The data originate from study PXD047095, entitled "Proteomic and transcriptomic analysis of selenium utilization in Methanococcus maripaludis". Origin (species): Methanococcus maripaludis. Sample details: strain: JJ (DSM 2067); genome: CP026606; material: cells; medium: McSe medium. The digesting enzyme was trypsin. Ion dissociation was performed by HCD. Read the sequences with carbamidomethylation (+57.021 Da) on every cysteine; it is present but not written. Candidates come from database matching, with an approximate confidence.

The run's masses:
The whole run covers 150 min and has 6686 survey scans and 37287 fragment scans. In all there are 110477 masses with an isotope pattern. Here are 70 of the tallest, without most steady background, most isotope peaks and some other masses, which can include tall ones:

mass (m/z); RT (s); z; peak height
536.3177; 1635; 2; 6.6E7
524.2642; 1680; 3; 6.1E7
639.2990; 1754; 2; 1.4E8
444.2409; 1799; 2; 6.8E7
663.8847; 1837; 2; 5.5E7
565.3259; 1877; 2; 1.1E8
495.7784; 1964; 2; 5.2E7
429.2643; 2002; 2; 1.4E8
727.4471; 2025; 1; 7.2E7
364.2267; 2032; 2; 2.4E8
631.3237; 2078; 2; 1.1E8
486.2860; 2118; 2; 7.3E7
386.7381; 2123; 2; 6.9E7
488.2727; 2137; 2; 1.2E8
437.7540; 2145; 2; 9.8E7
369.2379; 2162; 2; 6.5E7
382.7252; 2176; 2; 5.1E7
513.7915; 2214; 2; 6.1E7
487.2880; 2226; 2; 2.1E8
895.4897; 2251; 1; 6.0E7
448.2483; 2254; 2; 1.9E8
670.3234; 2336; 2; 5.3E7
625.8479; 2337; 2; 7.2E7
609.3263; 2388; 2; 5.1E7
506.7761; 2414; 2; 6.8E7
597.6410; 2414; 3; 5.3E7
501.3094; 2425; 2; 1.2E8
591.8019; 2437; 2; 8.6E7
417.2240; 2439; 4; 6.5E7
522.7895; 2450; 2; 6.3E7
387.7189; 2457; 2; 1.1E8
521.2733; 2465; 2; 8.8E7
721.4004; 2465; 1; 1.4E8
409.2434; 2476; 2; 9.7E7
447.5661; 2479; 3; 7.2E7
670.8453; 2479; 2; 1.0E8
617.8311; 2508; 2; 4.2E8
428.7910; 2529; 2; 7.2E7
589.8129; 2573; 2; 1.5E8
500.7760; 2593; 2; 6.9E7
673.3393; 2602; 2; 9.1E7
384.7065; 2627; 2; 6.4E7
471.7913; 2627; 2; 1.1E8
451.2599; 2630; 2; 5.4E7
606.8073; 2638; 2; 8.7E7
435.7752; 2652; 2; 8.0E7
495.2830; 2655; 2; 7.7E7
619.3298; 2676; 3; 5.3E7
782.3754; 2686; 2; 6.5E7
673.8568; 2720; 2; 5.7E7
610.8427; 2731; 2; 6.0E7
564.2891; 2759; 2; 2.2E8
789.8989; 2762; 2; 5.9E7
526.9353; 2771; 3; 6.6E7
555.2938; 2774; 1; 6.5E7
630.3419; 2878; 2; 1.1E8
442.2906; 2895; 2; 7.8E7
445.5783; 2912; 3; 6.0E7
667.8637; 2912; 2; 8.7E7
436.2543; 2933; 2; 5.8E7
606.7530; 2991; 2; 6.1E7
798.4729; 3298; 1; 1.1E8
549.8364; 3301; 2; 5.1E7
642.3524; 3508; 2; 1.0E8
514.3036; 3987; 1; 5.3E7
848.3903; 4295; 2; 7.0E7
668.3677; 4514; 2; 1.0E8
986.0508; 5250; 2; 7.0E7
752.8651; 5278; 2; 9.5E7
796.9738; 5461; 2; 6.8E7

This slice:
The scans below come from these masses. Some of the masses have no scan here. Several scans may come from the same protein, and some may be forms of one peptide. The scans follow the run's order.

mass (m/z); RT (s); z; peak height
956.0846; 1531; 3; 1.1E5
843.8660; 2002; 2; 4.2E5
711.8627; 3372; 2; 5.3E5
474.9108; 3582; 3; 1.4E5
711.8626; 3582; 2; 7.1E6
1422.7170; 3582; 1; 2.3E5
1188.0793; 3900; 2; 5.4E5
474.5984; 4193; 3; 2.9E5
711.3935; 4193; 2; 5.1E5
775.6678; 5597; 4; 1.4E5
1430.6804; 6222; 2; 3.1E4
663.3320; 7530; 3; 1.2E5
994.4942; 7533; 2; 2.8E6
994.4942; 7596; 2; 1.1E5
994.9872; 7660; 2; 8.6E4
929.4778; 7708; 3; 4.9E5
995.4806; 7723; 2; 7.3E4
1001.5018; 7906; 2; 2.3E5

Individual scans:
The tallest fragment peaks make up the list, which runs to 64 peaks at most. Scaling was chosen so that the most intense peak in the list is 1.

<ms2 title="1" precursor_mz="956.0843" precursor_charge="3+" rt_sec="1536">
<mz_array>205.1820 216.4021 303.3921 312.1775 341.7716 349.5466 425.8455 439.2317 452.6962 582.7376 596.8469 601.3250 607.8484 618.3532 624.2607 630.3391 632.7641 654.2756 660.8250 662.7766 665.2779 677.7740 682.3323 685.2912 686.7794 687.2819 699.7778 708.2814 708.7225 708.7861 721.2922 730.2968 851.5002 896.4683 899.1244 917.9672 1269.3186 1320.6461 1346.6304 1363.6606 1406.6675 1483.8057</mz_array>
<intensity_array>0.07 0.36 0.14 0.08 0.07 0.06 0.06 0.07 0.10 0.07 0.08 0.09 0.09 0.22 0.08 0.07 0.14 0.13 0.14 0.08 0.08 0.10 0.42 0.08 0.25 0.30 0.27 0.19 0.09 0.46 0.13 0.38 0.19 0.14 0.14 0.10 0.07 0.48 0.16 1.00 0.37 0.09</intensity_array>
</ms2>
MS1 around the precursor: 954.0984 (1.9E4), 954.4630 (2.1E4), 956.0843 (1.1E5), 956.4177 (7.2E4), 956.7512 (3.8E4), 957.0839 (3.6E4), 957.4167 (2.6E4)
Top hit: no confident match

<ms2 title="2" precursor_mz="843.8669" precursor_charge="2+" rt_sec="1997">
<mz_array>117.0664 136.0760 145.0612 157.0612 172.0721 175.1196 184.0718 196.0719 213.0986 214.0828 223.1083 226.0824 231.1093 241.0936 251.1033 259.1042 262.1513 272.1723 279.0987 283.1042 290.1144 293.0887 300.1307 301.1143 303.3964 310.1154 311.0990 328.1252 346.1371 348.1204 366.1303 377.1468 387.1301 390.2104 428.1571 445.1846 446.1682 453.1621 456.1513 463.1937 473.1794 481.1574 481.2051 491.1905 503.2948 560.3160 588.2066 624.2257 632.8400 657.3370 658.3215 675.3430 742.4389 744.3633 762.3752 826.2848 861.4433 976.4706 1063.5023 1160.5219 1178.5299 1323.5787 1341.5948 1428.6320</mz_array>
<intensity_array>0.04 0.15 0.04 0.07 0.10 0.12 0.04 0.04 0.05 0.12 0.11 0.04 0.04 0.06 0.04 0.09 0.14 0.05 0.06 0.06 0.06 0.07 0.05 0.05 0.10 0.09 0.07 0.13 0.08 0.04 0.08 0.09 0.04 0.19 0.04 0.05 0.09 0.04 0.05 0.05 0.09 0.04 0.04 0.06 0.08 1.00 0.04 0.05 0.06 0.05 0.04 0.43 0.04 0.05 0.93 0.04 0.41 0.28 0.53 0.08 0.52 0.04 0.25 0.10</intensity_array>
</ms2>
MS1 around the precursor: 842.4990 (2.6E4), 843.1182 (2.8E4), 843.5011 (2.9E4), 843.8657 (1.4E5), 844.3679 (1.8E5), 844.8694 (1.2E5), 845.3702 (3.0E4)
Top hit: GGGSSYDSDVSDGIQSR
Confidence: almost certain, 99%
Source protein: S-layer protein outer domain-containing protein (HNP94_000869, A0A2L1C872)
Explained peaks:
| m/z | ion |
|---|---|
| 117.0664 | int(GS-CO) |
| 136.0760 | imm Y |
| 145.0612 | int(GS) |
| 172.0721 | b3 |
| 175.1196 | y1 |
| 223.1083 | int(SY-CO) |
| 231.1093 | a4 |
| 241.0936 | b4-H2O |
| 251.1033 | int(SY) |
| 259.1042 | b4 |
| 262.1513 | y2 |
| 279.0987 | int(YD) |
| 328.1252 | b5-H2O |
| 346.1371 | b5 |
| 348.1204 | int(SYD-H2O) |
| 366.1303 | int(SYD) |
| 390.2104 | y3 |
| 453.1621 | int(SSYD) |
| 481.1574 | int(YDSD) |
| 491.1905 | b6-H2O |
| 503.2948 | y4 |
| 560.3160 | y5 |
| 624.2257 | b7 |
| 657.3370 | y6-H2O |
| 658.3215 | y6-NH3 |
| 675.3430 | y6 |
| 744.3633 | y7-H2O |
| 762.3752 | y7 |
| 826.2848 | b9 |
| 861.4433 | y8 |
| 976.4706 | y9 |
| 1063.5023 | y10 |
| 1160.5219 | y11-H2O |
| 1178.5299 | y11 |
| 1323.5787 | y12-H2O |
| 1341.5948 | y12 |
| 1428.6320 | y13 |

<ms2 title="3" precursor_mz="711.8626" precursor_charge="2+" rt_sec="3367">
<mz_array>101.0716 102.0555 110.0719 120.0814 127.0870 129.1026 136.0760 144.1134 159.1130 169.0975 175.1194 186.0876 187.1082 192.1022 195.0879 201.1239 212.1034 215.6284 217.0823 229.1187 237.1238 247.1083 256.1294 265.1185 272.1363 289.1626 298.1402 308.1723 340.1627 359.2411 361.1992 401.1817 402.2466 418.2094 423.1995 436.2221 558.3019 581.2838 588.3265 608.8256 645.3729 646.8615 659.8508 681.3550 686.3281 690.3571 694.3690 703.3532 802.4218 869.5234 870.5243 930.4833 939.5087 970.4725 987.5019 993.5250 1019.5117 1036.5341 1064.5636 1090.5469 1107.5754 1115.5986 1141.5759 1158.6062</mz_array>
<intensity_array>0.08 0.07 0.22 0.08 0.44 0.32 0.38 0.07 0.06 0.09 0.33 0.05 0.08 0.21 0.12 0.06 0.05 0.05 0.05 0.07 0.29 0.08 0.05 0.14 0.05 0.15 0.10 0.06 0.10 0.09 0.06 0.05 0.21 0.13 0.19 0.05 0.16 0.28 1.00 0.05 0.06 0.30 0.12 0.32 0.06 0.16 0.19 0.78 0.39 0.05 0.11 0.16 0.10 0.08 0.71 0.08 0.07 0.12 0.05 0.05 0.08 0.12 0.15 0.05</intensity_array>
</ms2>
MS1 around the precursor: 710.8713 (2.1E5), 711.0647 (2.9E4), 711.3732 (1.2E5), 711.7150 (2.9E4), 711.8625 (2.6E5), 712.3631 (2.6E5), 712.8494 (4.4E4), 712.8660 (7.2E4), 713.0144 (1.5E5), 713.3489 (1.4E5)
Top hit: YTK[+43.0058]GQVDWLNR
Confidence: highly likely, 85%
Alternatives: [+43.0058]-YTKGQVDWLNR, less likely, 5%
Same sequence; the site is what is uncertain.
Source protein: Translation initiation factor 1A (eif1a, Q6LZM1)
Explained peaks for the leading candidate:
| m/z | ion |
|---|---|
| 101.0716 | imm Q |
| 136.0760 | imm Y |
| 175.1194 | y1 |
| 186.0876 | int(GQ) |
| 237.1238 | a2 |
| 247.1083 | b2-H2O |
| 265.1185 | b2 |
| 272.1363 | y2-NH3 |
| 289.1626 | y2 |
| 401.1817 | int(VDW) |
| 402.2466 | y3 |
| 418.2094 | b3-H2O |
| 436.2221 | b3 |
| 588.3265 | y4 |
| 686.3281 | y5-NH3 |
| 703.3532 | y5 |
| 802.4218 | y6 |
| 930.4833 | y7 |
| 970.4725 | y8-NH3 |
| 987.5019 | y8 |
| 1141.5759 | y9-NH3 |
| 1158.6062 | y9 |

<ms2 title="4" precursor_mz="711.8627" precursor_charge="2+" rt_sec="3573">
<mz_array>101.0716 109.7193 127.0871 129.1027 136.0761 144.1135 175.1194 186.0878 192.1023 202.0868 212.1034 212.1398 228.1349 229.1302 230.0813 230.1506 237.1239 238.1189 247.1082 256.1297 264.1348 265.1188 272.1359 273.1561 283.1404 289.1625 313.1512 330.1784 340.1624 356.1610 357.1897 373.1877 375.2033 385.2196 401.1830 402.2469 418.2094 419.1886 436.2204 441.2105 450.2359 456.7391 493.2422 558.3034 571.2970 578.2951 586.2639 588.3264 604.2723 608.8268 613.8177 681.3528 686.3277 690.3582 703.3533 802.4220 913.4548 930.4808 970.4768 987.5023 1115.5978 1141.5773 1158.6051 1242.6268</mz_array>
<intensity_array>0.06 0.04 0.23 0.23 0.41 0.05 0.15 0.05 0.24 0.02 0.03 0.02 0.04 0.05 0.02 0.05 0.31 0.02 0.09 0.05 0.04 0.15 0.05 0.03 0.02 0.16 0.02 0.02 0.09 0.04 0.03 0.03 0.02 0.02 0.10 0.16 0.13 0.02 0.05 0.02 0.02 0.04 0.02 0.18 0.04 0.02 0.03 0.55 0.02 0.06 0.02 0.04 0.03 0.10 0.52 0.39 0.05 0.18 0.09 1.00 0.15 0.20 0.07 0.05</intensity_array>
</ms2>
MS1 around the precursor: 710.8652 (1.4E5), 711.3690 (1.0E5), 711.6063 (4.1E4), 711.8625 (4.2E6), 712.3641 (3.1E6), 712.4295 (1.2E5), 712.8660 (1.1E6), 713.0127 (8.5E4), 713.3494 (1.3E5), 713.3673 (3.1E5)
Same precursor as scan 3, but 3 min later. Recurring here: that scan's y2, y3, y4, y5, y6, y7, y8 and y9.
Top hit: YTK[+43.0058]GQVDWLNR
Confidence: highly likely, 90%
Source protein: Translation initiation factor 1A (eif1a, Q6LZM1)
Explained peaks:
| m/z | ion |
|---|---|
| 101.0716 | imm Q |
| 136.0761 | imm Y |
| 175.1194 | y1 |
| 186.0878 | int(GQ) |
| 228.1349 | int(QV) |
| 229.1302 | int(K[+43.0058]G) |
| 237.1239 | a2 |
| 247.1082 | b2-H2O |
| 265.1188 | b2 |
| 272.1359 | y2-NH3 |
| 273.1561 | int(TK[+43.0058]) |
| 289.1625 | y2 |
| 330.1784 | int(TK[+43.0058]G) |
| 357.1897 | int(K[+43.0058]GQ) |
| 385.2196 | y3-NH3 |
| 401.1830 | int(VDW) |
| 402.2469 | y3 |
| 418.2094 | b3-H2O |
| 419.1886 | b3-NH3 |
| 436.2204 | b3 |
| 456.7391 | y7-H2O^2 |
| 493.2422 | b4 |
| 571.2970 | y4-NH3 |
| 588.3264 | y4 |
| 604.2723 | b5-NH3 |
| 686.3277 | y5-NH3 |
| 703.3533 | y5 |
| 802.4220 | y6 |
| 913.4548 | y7-NH3 |
| 930.4808 | y7 |
| 970.4768 | y8-NH3 |
| 987.5023 | y8 |
| 1141.5773 | y9-NH3 |
| 1158.6051 | y9 |
| 1242.6268 | y10-NH3 |

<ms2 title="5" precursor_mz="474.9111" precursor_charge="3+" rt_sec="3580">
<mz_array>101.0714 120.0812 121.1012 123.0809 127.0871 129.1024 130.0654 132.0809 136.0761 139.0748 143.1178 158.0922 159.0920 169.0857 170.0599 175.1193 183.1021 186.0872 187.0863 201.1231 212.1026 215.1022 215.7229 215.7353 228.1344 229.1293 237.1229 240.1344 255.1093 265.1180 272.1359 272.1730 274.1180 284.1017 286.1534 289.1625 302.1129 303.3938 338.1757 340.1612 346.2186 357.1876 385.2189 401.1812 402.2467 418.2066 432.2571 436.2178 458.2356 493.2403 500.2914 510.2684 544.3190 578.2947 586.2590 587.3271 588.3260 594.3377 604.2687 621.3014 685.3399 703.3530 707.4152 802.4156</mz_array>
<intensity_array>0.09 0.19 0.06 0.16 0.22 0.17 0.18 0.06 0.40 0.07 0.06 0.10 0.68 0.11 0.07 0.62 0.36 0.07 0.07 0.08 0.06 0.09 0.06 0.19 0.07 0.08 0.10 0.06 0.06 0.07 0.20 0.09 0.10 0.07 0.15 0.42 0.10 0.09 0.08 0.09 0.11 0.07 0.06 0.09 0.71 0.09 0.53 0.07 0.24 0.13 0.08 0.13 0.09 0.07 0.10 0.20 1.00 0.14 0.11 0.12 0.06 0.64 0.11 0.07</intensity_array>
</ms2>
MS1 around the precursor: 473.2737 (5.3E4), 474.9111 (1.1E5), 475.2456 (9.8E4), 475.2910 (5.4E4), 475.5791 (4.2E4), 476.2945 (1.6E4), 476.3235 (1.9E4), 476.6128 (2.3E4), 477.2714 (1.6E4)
The same neutral mass as scan 4, at another charge and at about the same time. Recurring here: scan 4's b3, b4, y1, y2, y3, y4, y5 and y6.
Top hit: YTK[+43.0058]GQVDWLNR
Confidence: more likely than not, 80%
Alternatives: [+43.0058]-YTKGQVDWLNR, less likely, 5%
Same sequence; the site is what is uncertain.
Source protein: Translation initiation factor 1A (eif1a, Q6LZM1)
Explained peaks for the leading candidate:
| m/z | ion |
|---|---|
| 101.0714 | imm Q |
| 136.0761 | imm Y |
| 158.0922 | y1-NH3 |
| 159.0920 | imm W |
| 175.1193 | y1 |
| 186.0872 | int(GQ) |
| 215.1022 | int(VD) |
| 228.1344 | int(QV) |
| 229.1293 | int(K[+43.0058]G) |
| 237.1229 | a2 |
| 265.1180 | b2 |
| 272.1359 | y2-NH3 |
| 274.1180 | int(DW-CO) |
| 286.1534 | y4-NH3^2 |
| 289.1625 | y2 |
| 302.1129 | int(DW) |
| 357.1876 | int(K[+43.0058]GQ) |
| 385.2189 | y3-NH3 |
| 401.1812 | int(VDW) |
| 402.2467 | y3 |
| 418.2066 | b7^2 |
| 436.2178 | b3 |
| 458.2356 | int(TK[+43.0058]GQ) |
| 493.2403 | b4 |
| 588.3260 | y4 |
| 604.2687 | b5-NH3 |
| 621.3014 | b5 |
| 685.3399 | y5-H2O |
| 703.3530 | y5 |
| 802.4156 | y6 |

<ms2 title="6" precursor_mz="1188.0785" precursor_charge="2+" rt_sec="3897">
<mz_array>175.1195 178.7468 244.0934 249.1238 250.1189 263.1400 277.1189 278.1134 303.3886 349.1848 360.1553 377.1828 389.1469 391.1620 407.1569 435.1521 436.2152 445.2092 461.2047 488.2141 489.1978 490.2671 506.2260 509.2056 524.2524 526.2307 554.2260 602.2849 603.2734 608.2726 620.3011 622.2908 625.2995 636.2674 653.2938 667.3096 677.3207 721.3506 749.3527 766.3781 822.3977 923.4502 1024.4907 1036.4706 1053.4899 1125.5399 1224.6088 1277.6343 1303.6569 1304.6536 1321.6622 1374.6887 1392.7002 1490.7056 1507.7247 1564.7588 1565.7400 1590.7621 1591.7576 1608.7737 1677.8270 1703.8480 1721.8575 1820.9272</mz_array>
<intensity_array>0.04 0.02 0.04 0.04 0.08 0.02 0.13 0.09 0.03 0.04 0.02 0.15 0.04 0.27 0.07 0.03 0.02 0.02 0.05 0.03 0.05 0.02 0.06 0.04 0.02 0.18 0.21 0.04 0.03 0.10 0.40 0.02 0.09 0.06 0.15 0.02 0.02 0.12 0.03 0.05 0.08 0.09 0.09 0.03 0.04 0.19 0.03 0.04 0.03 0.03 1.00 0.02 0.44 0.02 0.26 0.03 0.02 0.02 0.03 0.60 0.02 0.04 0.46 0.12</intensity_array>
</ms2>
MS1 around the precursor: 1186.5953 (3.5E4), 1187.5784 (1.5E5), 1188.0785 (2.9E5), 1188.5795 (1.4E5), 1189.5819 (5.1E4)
Top hit: FENYVITDAPVTTTTTPSSSSR picked at isotope +1
Confidence: almost certain, 99%
Source protein: S-layer protein outer domain-containing protein (HNP94_000869, A0A2L1C872)
Explained peaks:
| m/z | ion |
|---|---|
| 175.1195 | y1 |
| 244.0934 | int(EN) |
| 249.1238 | a2 |
| 250.1189 | int(NY-CO) |
| 263.1400 | int(YV) |
| 277.1189 | b2 |
| 278.1134 | int(NY) |
| 349.1848 | y3 |
| 377.1828 | int(NYV) |
| 389.1469 | int(ENY-H2O) |
| 391.1620 | b3 |
| 407.1569 | int(ENY) |
| 436.2152 | y4 |
| 490.2671 | int(NYVI) |
| 506.2260 | y5-NH3 |
| 526.2307 | a4 |
| 554.2260 | b4 |
| 602.2849 | y6-H2O |
| 603.2734 | y6-NH3 |
| 620.3011 | y6 |
| 625.2995 | a5 |
| 636.2674 | b5-NH3 |
| 653.2938 | b5 |
| 721.3506 | y7 |
| 749.3527 | b6-NH3 |
| 766.3781 | b6 |
| 822.3977 | y8 |
| 923.4502 | y9 |
| 1024.4907 | y10 |
| 1036.4706 | b9-NH3 |
| 1053.4899 | b9 |
| 1125.5399 | y11 |
| 1224.6088 | y12 |
| 1303.6569 | y13-H2O |
| 1304.6536 | y13-H2O iso1 |
| 1321.6622 | y13 |
| 1374.6887 | y14-H2O |
| 1392.7002 | y14 |
| 1490.7056 | y15-NH3 |
| 1507.7247 | y15 |
| 1590.7621 | y16-H2O |
| 1591.7576 | y16-NH3 |
| 1608.7737 | y16 |
| 1703.8480 | y17-H2O |
| 1721.8575 | y17 |
| 1820.9272 | y18 |

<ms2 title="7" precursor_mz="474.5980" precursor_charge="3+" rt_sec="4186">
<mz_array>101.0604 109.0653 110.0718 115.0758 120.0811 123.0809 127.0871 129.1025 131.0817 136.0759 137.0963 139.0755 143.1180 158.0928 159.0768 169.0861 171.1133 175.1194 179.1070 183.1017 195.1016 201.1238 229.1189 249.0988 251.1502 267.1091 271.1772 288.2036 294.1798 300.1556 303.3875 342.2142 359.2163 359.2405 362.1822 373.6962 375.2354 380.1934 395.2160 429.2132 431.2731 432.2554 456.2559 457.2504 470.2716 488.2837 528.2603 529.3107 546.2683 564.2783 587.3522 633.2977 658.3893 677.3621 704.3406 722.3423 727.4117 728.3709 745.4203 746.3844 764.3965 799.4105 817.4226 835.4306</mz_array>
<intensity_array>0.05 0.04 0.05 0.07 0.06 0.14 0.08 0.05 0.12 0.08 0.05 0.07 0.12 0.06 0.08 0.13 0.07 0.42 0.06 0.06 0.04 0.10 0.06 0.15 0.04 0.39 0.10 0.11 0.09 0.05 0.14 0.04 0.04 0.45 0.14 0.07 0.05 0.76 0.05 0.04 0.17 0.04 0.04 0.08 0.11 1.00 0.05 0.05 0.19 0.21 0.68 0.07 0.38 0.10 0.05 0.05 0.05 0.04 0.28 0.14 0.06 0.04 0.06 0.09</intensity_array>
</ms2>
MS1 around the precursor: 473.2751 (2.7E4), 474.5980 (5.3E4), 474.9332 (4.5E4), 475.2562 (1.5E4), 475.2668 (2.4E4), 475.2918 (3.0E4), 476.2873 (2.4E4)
Top hit: EHIPSLSAVEALR
Confidence: almost certain, 99%
Source protein: AAA-like domain protein (MMJJ_05300, A0A2L1C9C5)
Explained peaks:
| m/z | ion |
|---|---|
| 110.0718 | imm H |
| 131.0817 | int(SA-CO) |
| 143.1180 | int(AV-CO) |
| 158.0928 | y1-NH3 |
| 159.0768 | int(SA) |
| 171.1133 | int(AV) |
| 175.1194 | y1 |
| 201.1238 | int(SL) |
| 229.1189 | int(VE) |
| 249.0988 | b2-H2O |
| 251.1502 | int(HI) |
| 267.1091 | b2 |
| 271.1772 | y2-NH3 |
| 288.2036 | y2 |
| 294.1798 | y5^2 |
| 300.1556 | int(AVE) |
| 342.2142 | y3-NH3 |
| 359.2405 | y3 |
| 362.1822 | b3-H2O |
| 373.6962 | b7-H2O^2 |
| 380.1934 | b3 |
| 470.2716 | y4-H2O |
| 488.2837 | y4 |
| 546.2683 | b5-H2O |
| 564.2783 | b5 |
| 587.3522 | y5 |
| 658.3893 | y6 |
| 677.3621 | b6 |
| 727.4117 | y7-H2O |
| 745.4203 | y7 |
| 746.3844 | b7-H2O |
| 764.3965 | b7 |
| 817.4226 | b8-H2O |
| 835.4306 | b8 |

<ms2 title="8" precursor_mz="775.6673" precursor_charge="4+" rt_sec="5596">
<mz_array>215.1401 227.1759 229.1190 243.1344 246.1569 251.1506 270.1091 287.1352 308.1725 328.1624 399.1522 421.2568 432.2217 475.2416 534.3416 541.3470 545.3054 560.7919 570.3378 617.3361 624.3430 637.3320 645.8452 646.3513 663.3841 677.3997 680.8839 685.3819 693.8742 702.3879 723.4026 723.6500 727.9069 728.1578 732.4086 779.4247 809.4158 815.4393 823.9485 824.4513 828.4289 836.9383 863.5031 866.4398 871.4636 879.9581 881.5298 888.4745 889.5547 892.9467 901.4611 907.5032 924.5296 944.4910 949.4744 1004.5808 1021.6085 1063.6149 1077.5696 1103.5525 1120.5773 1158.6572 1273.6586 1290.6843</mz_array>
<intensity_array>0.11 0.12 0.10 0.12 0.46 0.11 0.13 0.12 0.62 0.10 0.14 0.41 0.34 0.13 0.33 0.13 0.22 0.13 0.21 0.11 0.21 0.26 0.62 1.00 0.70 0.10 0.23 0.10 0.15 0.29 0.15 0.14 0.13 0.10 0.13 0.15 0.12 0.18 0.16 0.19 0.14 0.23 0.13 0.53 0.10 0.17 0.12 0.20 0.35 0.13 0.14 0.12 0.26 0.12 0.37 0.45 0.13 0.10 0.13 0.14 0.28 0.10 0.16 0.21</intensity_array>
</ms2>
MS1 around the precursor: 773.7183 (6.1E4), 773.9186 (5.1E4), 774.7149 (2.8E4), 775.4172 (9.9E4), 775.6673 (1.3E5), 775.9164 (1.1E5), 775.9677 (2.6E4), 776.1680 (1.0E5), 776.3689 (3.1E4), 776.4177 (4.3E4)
Top hit: no confident match

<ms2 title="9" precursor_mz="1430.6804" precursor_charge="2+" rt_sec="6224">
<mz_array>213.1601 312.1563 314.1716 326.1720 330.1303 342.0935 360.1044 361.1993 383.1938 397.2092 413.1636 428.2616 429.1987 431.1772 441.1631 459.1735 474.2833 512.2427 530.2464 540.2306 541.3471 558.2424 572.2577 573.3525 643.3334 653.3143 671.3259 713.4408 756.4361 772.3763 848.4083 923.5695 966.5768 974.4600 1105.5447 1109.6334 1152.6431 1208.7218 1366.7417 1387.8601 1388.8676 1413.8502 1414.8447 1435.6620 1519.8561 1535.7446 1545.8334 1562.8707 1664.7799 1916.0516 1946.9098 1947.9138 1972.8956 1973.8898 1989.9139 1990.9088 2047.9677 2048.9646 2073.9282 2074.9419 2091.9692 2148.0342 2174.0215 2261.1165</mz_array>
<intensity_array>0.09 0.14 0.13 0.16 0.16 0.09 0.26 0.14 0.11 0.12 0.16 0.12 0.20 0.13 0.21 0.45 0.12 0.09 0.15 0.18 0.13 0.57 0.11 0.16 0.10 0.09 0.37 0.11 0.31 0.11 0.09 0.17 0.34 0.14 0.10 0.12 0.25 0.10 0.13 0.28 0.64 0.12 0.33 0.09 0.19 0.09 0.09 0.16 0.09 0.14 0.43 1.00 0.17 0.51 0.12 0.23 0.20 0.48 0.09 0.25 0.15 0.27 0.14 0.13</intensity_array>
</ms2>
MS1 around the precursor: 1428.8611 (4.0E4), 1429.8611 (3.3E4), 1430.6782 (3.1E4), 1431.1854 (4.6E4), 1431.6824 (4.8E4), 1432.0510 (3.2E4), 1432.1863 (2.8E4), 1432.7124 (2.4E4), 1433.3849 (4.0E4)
Top hit: no reliable match

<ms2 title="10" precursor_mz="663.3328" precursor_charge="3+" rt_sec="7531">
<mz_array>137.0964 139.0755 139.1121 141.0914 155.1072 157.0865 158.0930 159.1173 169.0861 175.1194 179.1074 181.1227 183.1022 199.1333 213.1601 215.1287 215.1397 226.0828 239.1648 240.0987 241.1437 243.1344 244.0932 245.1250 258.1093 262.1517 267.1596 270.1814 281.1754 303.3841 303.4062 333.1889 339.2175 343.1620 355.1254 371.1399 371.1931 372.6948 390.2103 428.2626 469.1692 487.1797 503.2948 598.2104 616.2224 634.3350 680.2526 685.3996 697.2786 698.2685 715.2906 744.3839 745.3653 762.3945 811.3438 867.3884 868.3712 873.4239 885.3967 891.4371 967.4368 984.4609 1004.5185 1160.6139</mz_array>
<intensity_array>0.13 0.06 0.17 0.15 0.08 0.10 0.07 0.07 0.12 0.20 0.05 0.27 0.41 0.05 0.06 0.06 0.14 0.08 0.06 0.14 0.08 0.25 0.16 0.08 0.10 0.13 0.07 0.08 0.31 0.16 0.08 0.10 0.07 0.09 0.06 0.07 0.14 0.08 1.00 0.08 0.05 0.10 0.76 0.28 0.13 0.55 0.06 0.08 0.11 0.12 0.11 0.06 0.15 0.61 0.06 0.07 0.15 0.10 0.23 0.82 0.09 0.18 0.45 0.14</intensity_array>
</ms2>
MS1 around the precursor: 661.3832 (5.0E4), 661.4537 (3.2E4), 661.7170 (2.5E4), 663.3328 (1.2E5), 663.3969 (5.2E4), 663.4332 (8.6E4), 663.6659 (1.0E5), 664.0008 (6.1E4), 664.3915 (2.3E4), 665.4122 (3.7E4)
Top hit: ENENEVLGVIEQMLGASR
Confidence: almost certain, 99%
Source protein: Translation initiation factor 1A (eif1a, Q6LZM1)
Explained peaks:
| m/z | ion |
|---|---|
| 158.0930 | y1-NH3 |
| 175.1194 | y1 |
| 213.1601 | int(VL) |
| 215.1397 | int(IE-CO) |
| 226.0828 | b2-H2O |
| 240.0987 | int(EQ-H2O) |
| 243.1344 | int(IE) |
| 244.0932 | b2 |
| 245.1250 | y2-NH3 |
| 258.1093 | int(EQ) |
| 262.1517 | y2 |
| 270.1814 | int(VLG) |
| 333.1889 | y3 |
| 343.1620 | int(NEV) |
| 355.1254 | b3-H2O |
| 371.1931 | int(IEQ) |
| 372.6948 | y7-H2O^2 |
| 390.2103 | y4 |
| 469.1692 | b4-H2O |
| 487.1797 | b4 |
| 503.2948 | y5 |
| 598.2104 | b5-H2O |
| 616.2224 | b5 |
| 634.3350 | y6 |
| 697.2786 | b6-H2O |
| 698.2685 | b6-NH3 |
| 715.2906 | b6 |
| 744.3839 | y7-H2O |
| 745.3653 | y7-NH3 |
| 762.3945 | y7 |
| 811.3438 | b7-NH3 |
| 867.3884 | b8-H2O |
| 868.3712 | b8-NH3 |
| 873.4239 | y8-H2O |
| 885.3967 | b8 |
| 891.4371 | y8 |
| 967.4368 | b9-NH3 |
| 984.4609 | b9 |
| 1004.5185 | y9 |
| 1160.6139 | y11 |

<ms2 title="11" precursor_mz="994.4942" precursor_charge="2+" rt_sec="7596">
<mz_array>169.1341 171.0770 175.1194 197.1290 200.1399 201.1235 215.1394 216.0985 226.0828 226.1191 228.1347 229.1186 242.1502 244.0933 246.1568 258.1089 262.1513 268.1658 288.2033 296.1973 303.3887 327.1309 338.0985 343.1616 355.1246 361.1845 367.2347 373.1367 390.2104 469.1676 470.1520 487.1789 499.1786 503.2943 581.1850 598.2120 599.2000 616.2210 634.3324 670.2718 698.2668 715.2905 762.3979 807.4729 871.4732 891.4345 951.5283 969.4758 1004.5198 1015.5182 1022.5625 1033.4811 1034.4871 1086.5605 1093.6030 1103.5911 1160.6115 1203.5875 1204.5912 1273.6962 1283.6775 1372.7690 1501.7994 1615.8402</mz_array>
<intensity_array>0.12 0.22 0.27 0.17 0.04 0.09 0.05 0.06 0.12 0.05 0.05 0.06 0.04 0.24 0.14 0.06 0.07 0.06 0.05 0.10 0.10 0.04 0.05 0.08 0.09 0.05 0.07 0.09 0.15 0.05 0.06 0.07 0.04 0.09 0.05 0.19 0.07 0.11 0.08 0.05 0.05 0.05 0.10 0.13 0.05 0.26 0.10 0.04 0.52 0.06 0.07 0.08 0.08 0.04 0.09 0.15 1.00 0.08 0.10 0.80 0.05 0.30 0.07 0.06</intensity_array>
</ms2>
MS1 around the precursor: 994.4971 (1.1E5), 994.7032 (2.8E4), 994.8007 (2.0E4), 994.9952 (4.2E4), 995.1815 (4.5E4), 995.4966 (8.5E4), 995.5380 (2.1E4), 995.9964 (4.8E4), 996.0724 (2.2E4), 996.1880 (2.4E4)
Same neutral mass as scan 10, at another charge. Shared peaks include scan 10's y2, y4, y5, y6, y7, y8, y9 and y11.
Top hit: ENENEVLGVIEQMLGASR
Confidence: almost certain, 99%
Source protein: Translation initiation factor 1A (eif1a, Q6LZM1)
Explained peaks:
| m/z | ion |
|---|---|
| 175.1194 | y1 |
| 201.1235 | int(EV-CO) |
| 216.0985 | a2 |
| 226.0828 | b2-H2O |
| 229.1186 | int(EV) |
| 242.1502 | int(LGA) |
| 244.0933 | b2 |
| 258.1089 | int(EQ) |
| 262.1513 | y2 |
| 343.1616 | int(NEV) |
| 355.1246 | b3-H2O |
| 373.1367 | b3 |
| 390.2104 | y4 |
| 469.1676 | b4-H2O |
| 470.1520 | b4-NH3 |
| 487.1789 | b4 |
| 503.2943 | y5 |
| 598.2120 | b5-H2O |
| 599.2000 | b5-NH3 |
| 616.2210 | b5 |
| 634.3324 | y6 |
| 698.2668 | b6-NH3 |
| 715.2905 | b6 |
| 762.3979 | y7 |
| 891.4345 | y8 |
| 1004.5198 | y9 |
| 1086.5605 | y10-NH3 |
| 1103.5911 | y10 |
| 1160.6115 | y11 |
| 1273.6962 | y12 |
| 1372.7690 | y13 |
| 1501.7994 | y14 |
| 1615.8402 | y15 |

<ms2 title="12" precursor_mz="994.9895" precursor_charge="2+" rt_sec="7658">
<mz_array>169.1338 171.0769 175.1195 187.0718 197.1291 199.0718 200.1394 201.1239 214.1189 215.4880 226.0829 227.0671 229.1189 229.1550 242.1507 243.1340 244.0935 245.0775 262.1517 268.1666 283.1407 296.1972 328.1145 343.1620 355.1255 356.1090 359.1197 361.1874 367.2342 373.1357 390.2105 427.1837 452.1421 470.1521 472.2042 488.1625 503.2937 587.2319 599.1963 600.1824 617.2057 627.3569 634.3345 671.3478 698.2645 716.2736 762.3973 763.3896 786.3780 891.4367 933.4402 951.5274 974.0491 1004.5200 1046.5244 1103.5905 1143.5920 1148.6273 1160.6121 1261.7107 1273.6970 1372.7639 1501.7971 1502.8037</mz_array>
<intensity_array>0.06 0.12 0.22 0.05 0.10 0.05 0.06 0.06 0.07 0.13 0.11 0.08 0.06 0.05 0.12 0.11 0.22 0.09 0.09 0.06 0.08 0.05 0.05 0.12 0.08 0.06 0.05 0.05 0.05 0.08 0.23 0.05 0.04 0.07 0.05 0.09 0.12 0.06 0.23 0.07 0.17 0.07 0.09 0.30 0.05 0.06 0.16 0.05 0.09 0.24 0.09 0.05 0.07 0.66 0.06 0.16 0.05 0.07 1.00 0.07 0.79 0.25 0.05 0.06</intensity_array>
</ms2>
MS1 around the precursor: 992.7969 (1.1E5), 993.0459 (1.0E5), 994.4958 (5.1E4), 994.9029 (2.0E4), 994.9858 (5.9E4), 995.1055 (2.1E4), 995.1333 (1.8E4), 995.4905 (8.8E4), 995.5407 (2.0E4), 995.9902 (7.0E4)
Against scan 10, this peptide measures about 0.99 Da heavier. Shared peaks include scan 10's y2, y4, y5, y6, y7, y8, y9 and y11. Moved by the same mass: scan 10's b4 to 488.1625, b5 to 617.2057, b6 to 716.2736.
Top hit: ENEN[+0.9840]EVLGVIEQMLGASR
Confidence: almost certain, 99%
Source protein: Translation initiation factor 1A (eif1a, Q6LZM1)
Explained peaks:
| m/z | ion |
|---|---|
| 175.1195 | y1 |
| 201.1239 | int(EV-CO) |
| 226.0829 | b2-H2O |
| 227.0671 | b2-NH3 |
| 229.1189 | int(EV) |
| 242.1507 | int(LGA) |
| 243.1340 | int(IE) |
| 244.0935 | b2 |
| 245.0775 | int(EN[+0.9840]) |
| 262.1517 | y2 |
| 355.1255 | b3-H2O |
| 356.1090 | b3-NH3 |
| 359.1197 | int(NEN[+0.9840]) |
| 373.1357 | b3 |
| 390.2105 | y4 |
| 470.1521 | b4-H2O |
| 488.1625 | b4 |
| 503.2937 | y5 |
| 599.1963 | b5-H2O |
| 600.1824 | b5-NH3 |
| 617.2057 | b5 |
| 634.3345 | y6 |
| 698.2645 | b6-H2O |
| 716.2736 | b6 |
| 762.3973 | y7 |
| 891.4367 | y8 |
| 1004.5200 | y9 |
| 1103.5905 | y10 |
| 1143.5920 | y11-NH3 |
| 1160.6121 | y11 |
| 1273.6970 | y12 |
| 1372.7639 | y13 |
| 1501.7971 | y14 |
| 1502.8037 | y14 iso1 |

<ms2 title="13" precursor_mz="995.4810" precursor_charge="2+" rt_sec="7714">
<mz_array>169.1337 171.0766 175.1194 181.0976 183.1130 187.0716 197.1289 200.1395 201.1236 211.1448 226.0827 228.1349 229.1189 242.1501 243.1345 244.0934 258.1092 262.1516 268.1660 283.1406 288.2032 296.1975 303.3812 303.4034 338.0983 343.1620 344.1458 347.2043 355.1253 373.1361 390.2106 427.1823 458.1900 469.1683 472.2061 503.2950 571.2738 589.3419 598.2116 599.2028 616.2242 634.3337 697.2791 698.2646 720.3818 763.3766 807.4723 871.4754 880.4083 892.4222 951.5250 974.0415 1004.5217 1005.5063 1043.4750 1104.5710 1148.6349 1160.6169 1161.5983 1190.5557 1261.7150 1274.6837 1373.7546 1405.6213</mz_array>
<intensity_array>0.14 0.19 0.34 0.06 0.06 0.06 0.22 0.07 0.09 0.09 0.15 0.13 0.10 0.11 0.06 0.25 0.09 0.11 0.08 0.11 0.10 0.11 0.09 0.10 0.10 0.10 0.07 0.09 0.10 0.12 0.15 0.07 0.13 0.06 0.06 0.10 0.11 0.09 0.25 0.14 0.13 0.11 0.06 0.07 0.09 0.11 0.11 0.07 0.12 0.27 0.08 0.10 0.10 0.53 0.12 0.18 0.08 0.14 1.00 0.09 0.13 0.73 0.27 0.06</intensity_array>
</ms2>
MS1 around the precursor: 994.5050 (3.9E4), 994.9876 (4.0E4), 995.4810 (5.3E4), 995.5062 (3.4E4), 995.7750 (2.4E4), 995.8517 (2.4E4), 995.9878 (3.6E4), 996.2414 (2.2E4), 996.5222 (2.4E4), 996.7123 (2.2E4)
Top hit: ENENEVLGVIEQ[+0.9840]MLGASR picked at isotope +1
Confidence: highly likely, 90%
Source protein: Translation initiation factor 1A (eif1a, Q6LZM1)
Explained peaks:
| m/z | ion |
|---|---|
| 175.1194 | y1 |
| 201.1236 | int(EV-CO) |
| 226.0827 | b2-H2O |
| 229.1189 | int(EV) |
| 242.1501 | int(LGA) |
| 243.1345 | int(IE) |
| 244.0934 | b2 |
| 262.1516 | y2 |
| 343.1620 | int(NEV) |
| 355.1253 | b3-H2O |
| 373.1361 | b3 |
| 390.2106 | y4 |
| 469.1683 | b4-H2O |
| 472.2061 | int(ENEV) |
| 503.2950 | y5 |
| 598.2116 | b5-H2O |
| 616.2242 | b5 |
| 634.3337 | y6 |
| 697.2791 | b6-H2O |
| 698.2646 | b6-NH3 |
| 763.3766 | y7 |
| 892.4222 | y8 |
| 1005.5063 | y9 |
| 1104.5710 | y10 |
| 1161.5983 | y11 |
| 1274.6837 | y12 |
| 1373.7546 | y13 |

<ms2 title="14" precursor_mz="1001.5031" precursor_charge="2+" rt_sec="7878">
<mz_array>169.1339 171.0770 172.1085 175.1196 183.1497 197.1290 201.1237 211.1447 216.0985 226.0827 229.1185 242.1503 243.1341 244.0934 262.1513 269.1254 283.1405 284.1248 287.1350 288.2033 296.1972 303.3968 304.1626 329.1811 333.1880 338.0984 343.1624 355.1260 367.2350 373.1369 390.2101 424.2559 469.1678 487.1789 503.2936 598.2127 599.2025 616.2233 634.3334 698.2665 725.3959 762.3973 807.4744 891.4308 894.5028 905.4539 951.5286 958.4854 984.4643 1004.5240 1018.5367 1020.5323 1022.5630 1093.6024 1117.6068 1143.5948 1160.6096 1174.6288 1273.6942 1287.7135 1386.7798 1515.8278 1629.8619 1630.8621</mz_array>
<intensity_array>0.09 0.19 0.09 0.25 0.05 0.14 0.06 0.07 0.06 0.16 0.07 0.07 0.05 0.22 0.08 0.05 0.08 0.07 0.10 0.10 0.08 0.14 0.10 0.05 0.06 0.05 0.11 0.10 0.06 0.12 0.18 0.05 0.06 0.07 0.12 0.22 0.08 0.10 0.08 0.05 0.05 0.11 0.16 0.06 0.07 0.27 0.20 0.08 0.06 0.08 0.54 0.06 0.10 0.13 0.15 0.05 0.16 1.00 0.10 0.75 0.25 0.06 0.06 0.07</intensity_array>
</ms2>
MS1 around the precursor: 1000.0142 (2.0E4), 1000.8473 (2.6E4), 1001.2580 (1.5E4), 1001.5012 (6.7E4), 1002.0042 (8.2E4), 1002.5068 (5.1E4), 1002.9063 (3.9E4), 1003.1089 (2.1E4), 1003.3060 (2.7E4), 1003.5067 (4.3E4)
Compared with scan 10, this peptide measures about 14.02 Da heavier. Recurring here: that scan's b9, y1, y2, y3, y4, y5, y6 and y7. Moved by the same mass: that scan's y8 to 905.4539, y9 to 1018.5367, y11 to 1174.6288.
Top hit: ENENEVLGVIE[+14.0157]QMLGASR
Confidence: highly likely, 90%
Source protein: Translation initiation factor 1A (eif1a, Q6LZM1)
Explained peaks:
| m/z | ion |
|---|---|
| 175.1196 | y1 |
| 201.1237 | int(EV-CO) |
| 216.0985 | a2 |
| 226.0827 | b2-H2O |
| 229.1185 | int(EV) |
| 242.1503 | int(LGA) |
| 244.0934 | b2 |
| 262.1513 | y2 |
| 329.1811 | int(LGAS) |
| 333.1880 | y3 |
| 343.1624 | int(NEV) |
| 355.1260 | b3-H2O |
| 373.1369 | b3 |
| 390.2101 | y4 |
| 469.1678 | b4-H2O |
| 487.1789 | b4 |
| 503.2936 | y5 |
| 598.2127 | b5-H2O |
| 616.2233 | b5 |
| 634.3334 | y6 |
| 698.2665 | b6-NH3 |
| 762.3973 | y7 |
| 905.4539 | y8 |
| 984.4643 | b9 |
| 1018.5367 | y9 |
| 1117.6068 | y10 |
| 1174.6288 | y11 |
| 1287.7135 | y12 |
| 1386.7798 | y13 |
| 1515.8278 | y14 |
| 1629.8619 | y15 |
| 1630.8621 | y15 iso1 |

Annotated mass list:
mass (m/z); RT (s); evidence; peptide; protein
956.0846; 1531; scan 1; unlabelled; -
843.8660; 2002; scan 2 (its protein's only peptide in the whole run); GGGSSYDSDVSDGIQSR; S-layer protein outer domain-containing protein (A0A2L1C872) (rests on one peptide)
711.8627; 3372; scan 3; YTK[+43.0058]GQVDWLNR (site uncertain); eif1a
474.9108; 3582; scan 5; YTK[+43.0058]GQVDWLNR (site uncertain); eif1a
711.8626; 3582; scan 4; YTK[+43.0058]GQVDWLNR; eif1a
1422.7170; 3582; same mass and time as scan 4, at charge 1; YTK[+43.0058]GQVDWLNR; eif1a
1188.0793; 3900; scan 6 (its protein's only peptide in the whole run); FENYVITDAPVTTTTTPSSSSR picked at isotope +1; S-layer protein outer domain-containing protein (A0A2L1C872) (rests on one peptide)
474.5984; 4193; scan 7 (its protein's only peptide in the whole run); EHIPSLSAVEALR; AAA-like domain protein (A0A2L1C9C5) (rests on one peptide)
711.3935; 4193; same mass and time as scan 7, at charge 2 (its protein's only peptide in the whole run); EHIPSLSAVEALR; AAA-like domain protein (A0A2L1C9C5) (rests on one peptide)
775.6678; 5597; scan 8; unlabelled; -
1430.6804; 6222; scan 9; unlabelled; -
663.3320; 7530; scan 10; ENENEVLGVIEQMLGASR; eif1a
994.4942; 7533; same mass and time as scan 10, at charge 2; ENENEVLGVIEQMLGASR; eif1a
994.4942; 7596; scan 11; ENENEVLGVIEQMLGASR; eif1a
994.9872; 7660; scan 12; ENEN[+0.9840]EVLGVIEQMLGASR; eif1a
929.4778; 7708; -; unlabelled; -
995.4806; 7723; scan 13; ENENEVLGVIEQ[+0.9840]MLGASR picked at isotope +1; eif1a
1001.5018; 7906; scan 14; ENENEVLGVIE[+14.0157]QMLGASR; eif1a

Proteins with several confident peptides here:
- Scans 2 and 6: 2 peptides of S-layer protein outer domain-containing protein (HNP94_000869, A0A2L1C872). These scans cover residues 251-289 of its 426 residues.
- Scans 3, 4, 5, 10, 11, 12, 13 and 14: 2 peptides of Translation initiation factor 1A (eif1a, Q6LZM1). These scans cover residues 19-36 and 86-96 of its 104 residues.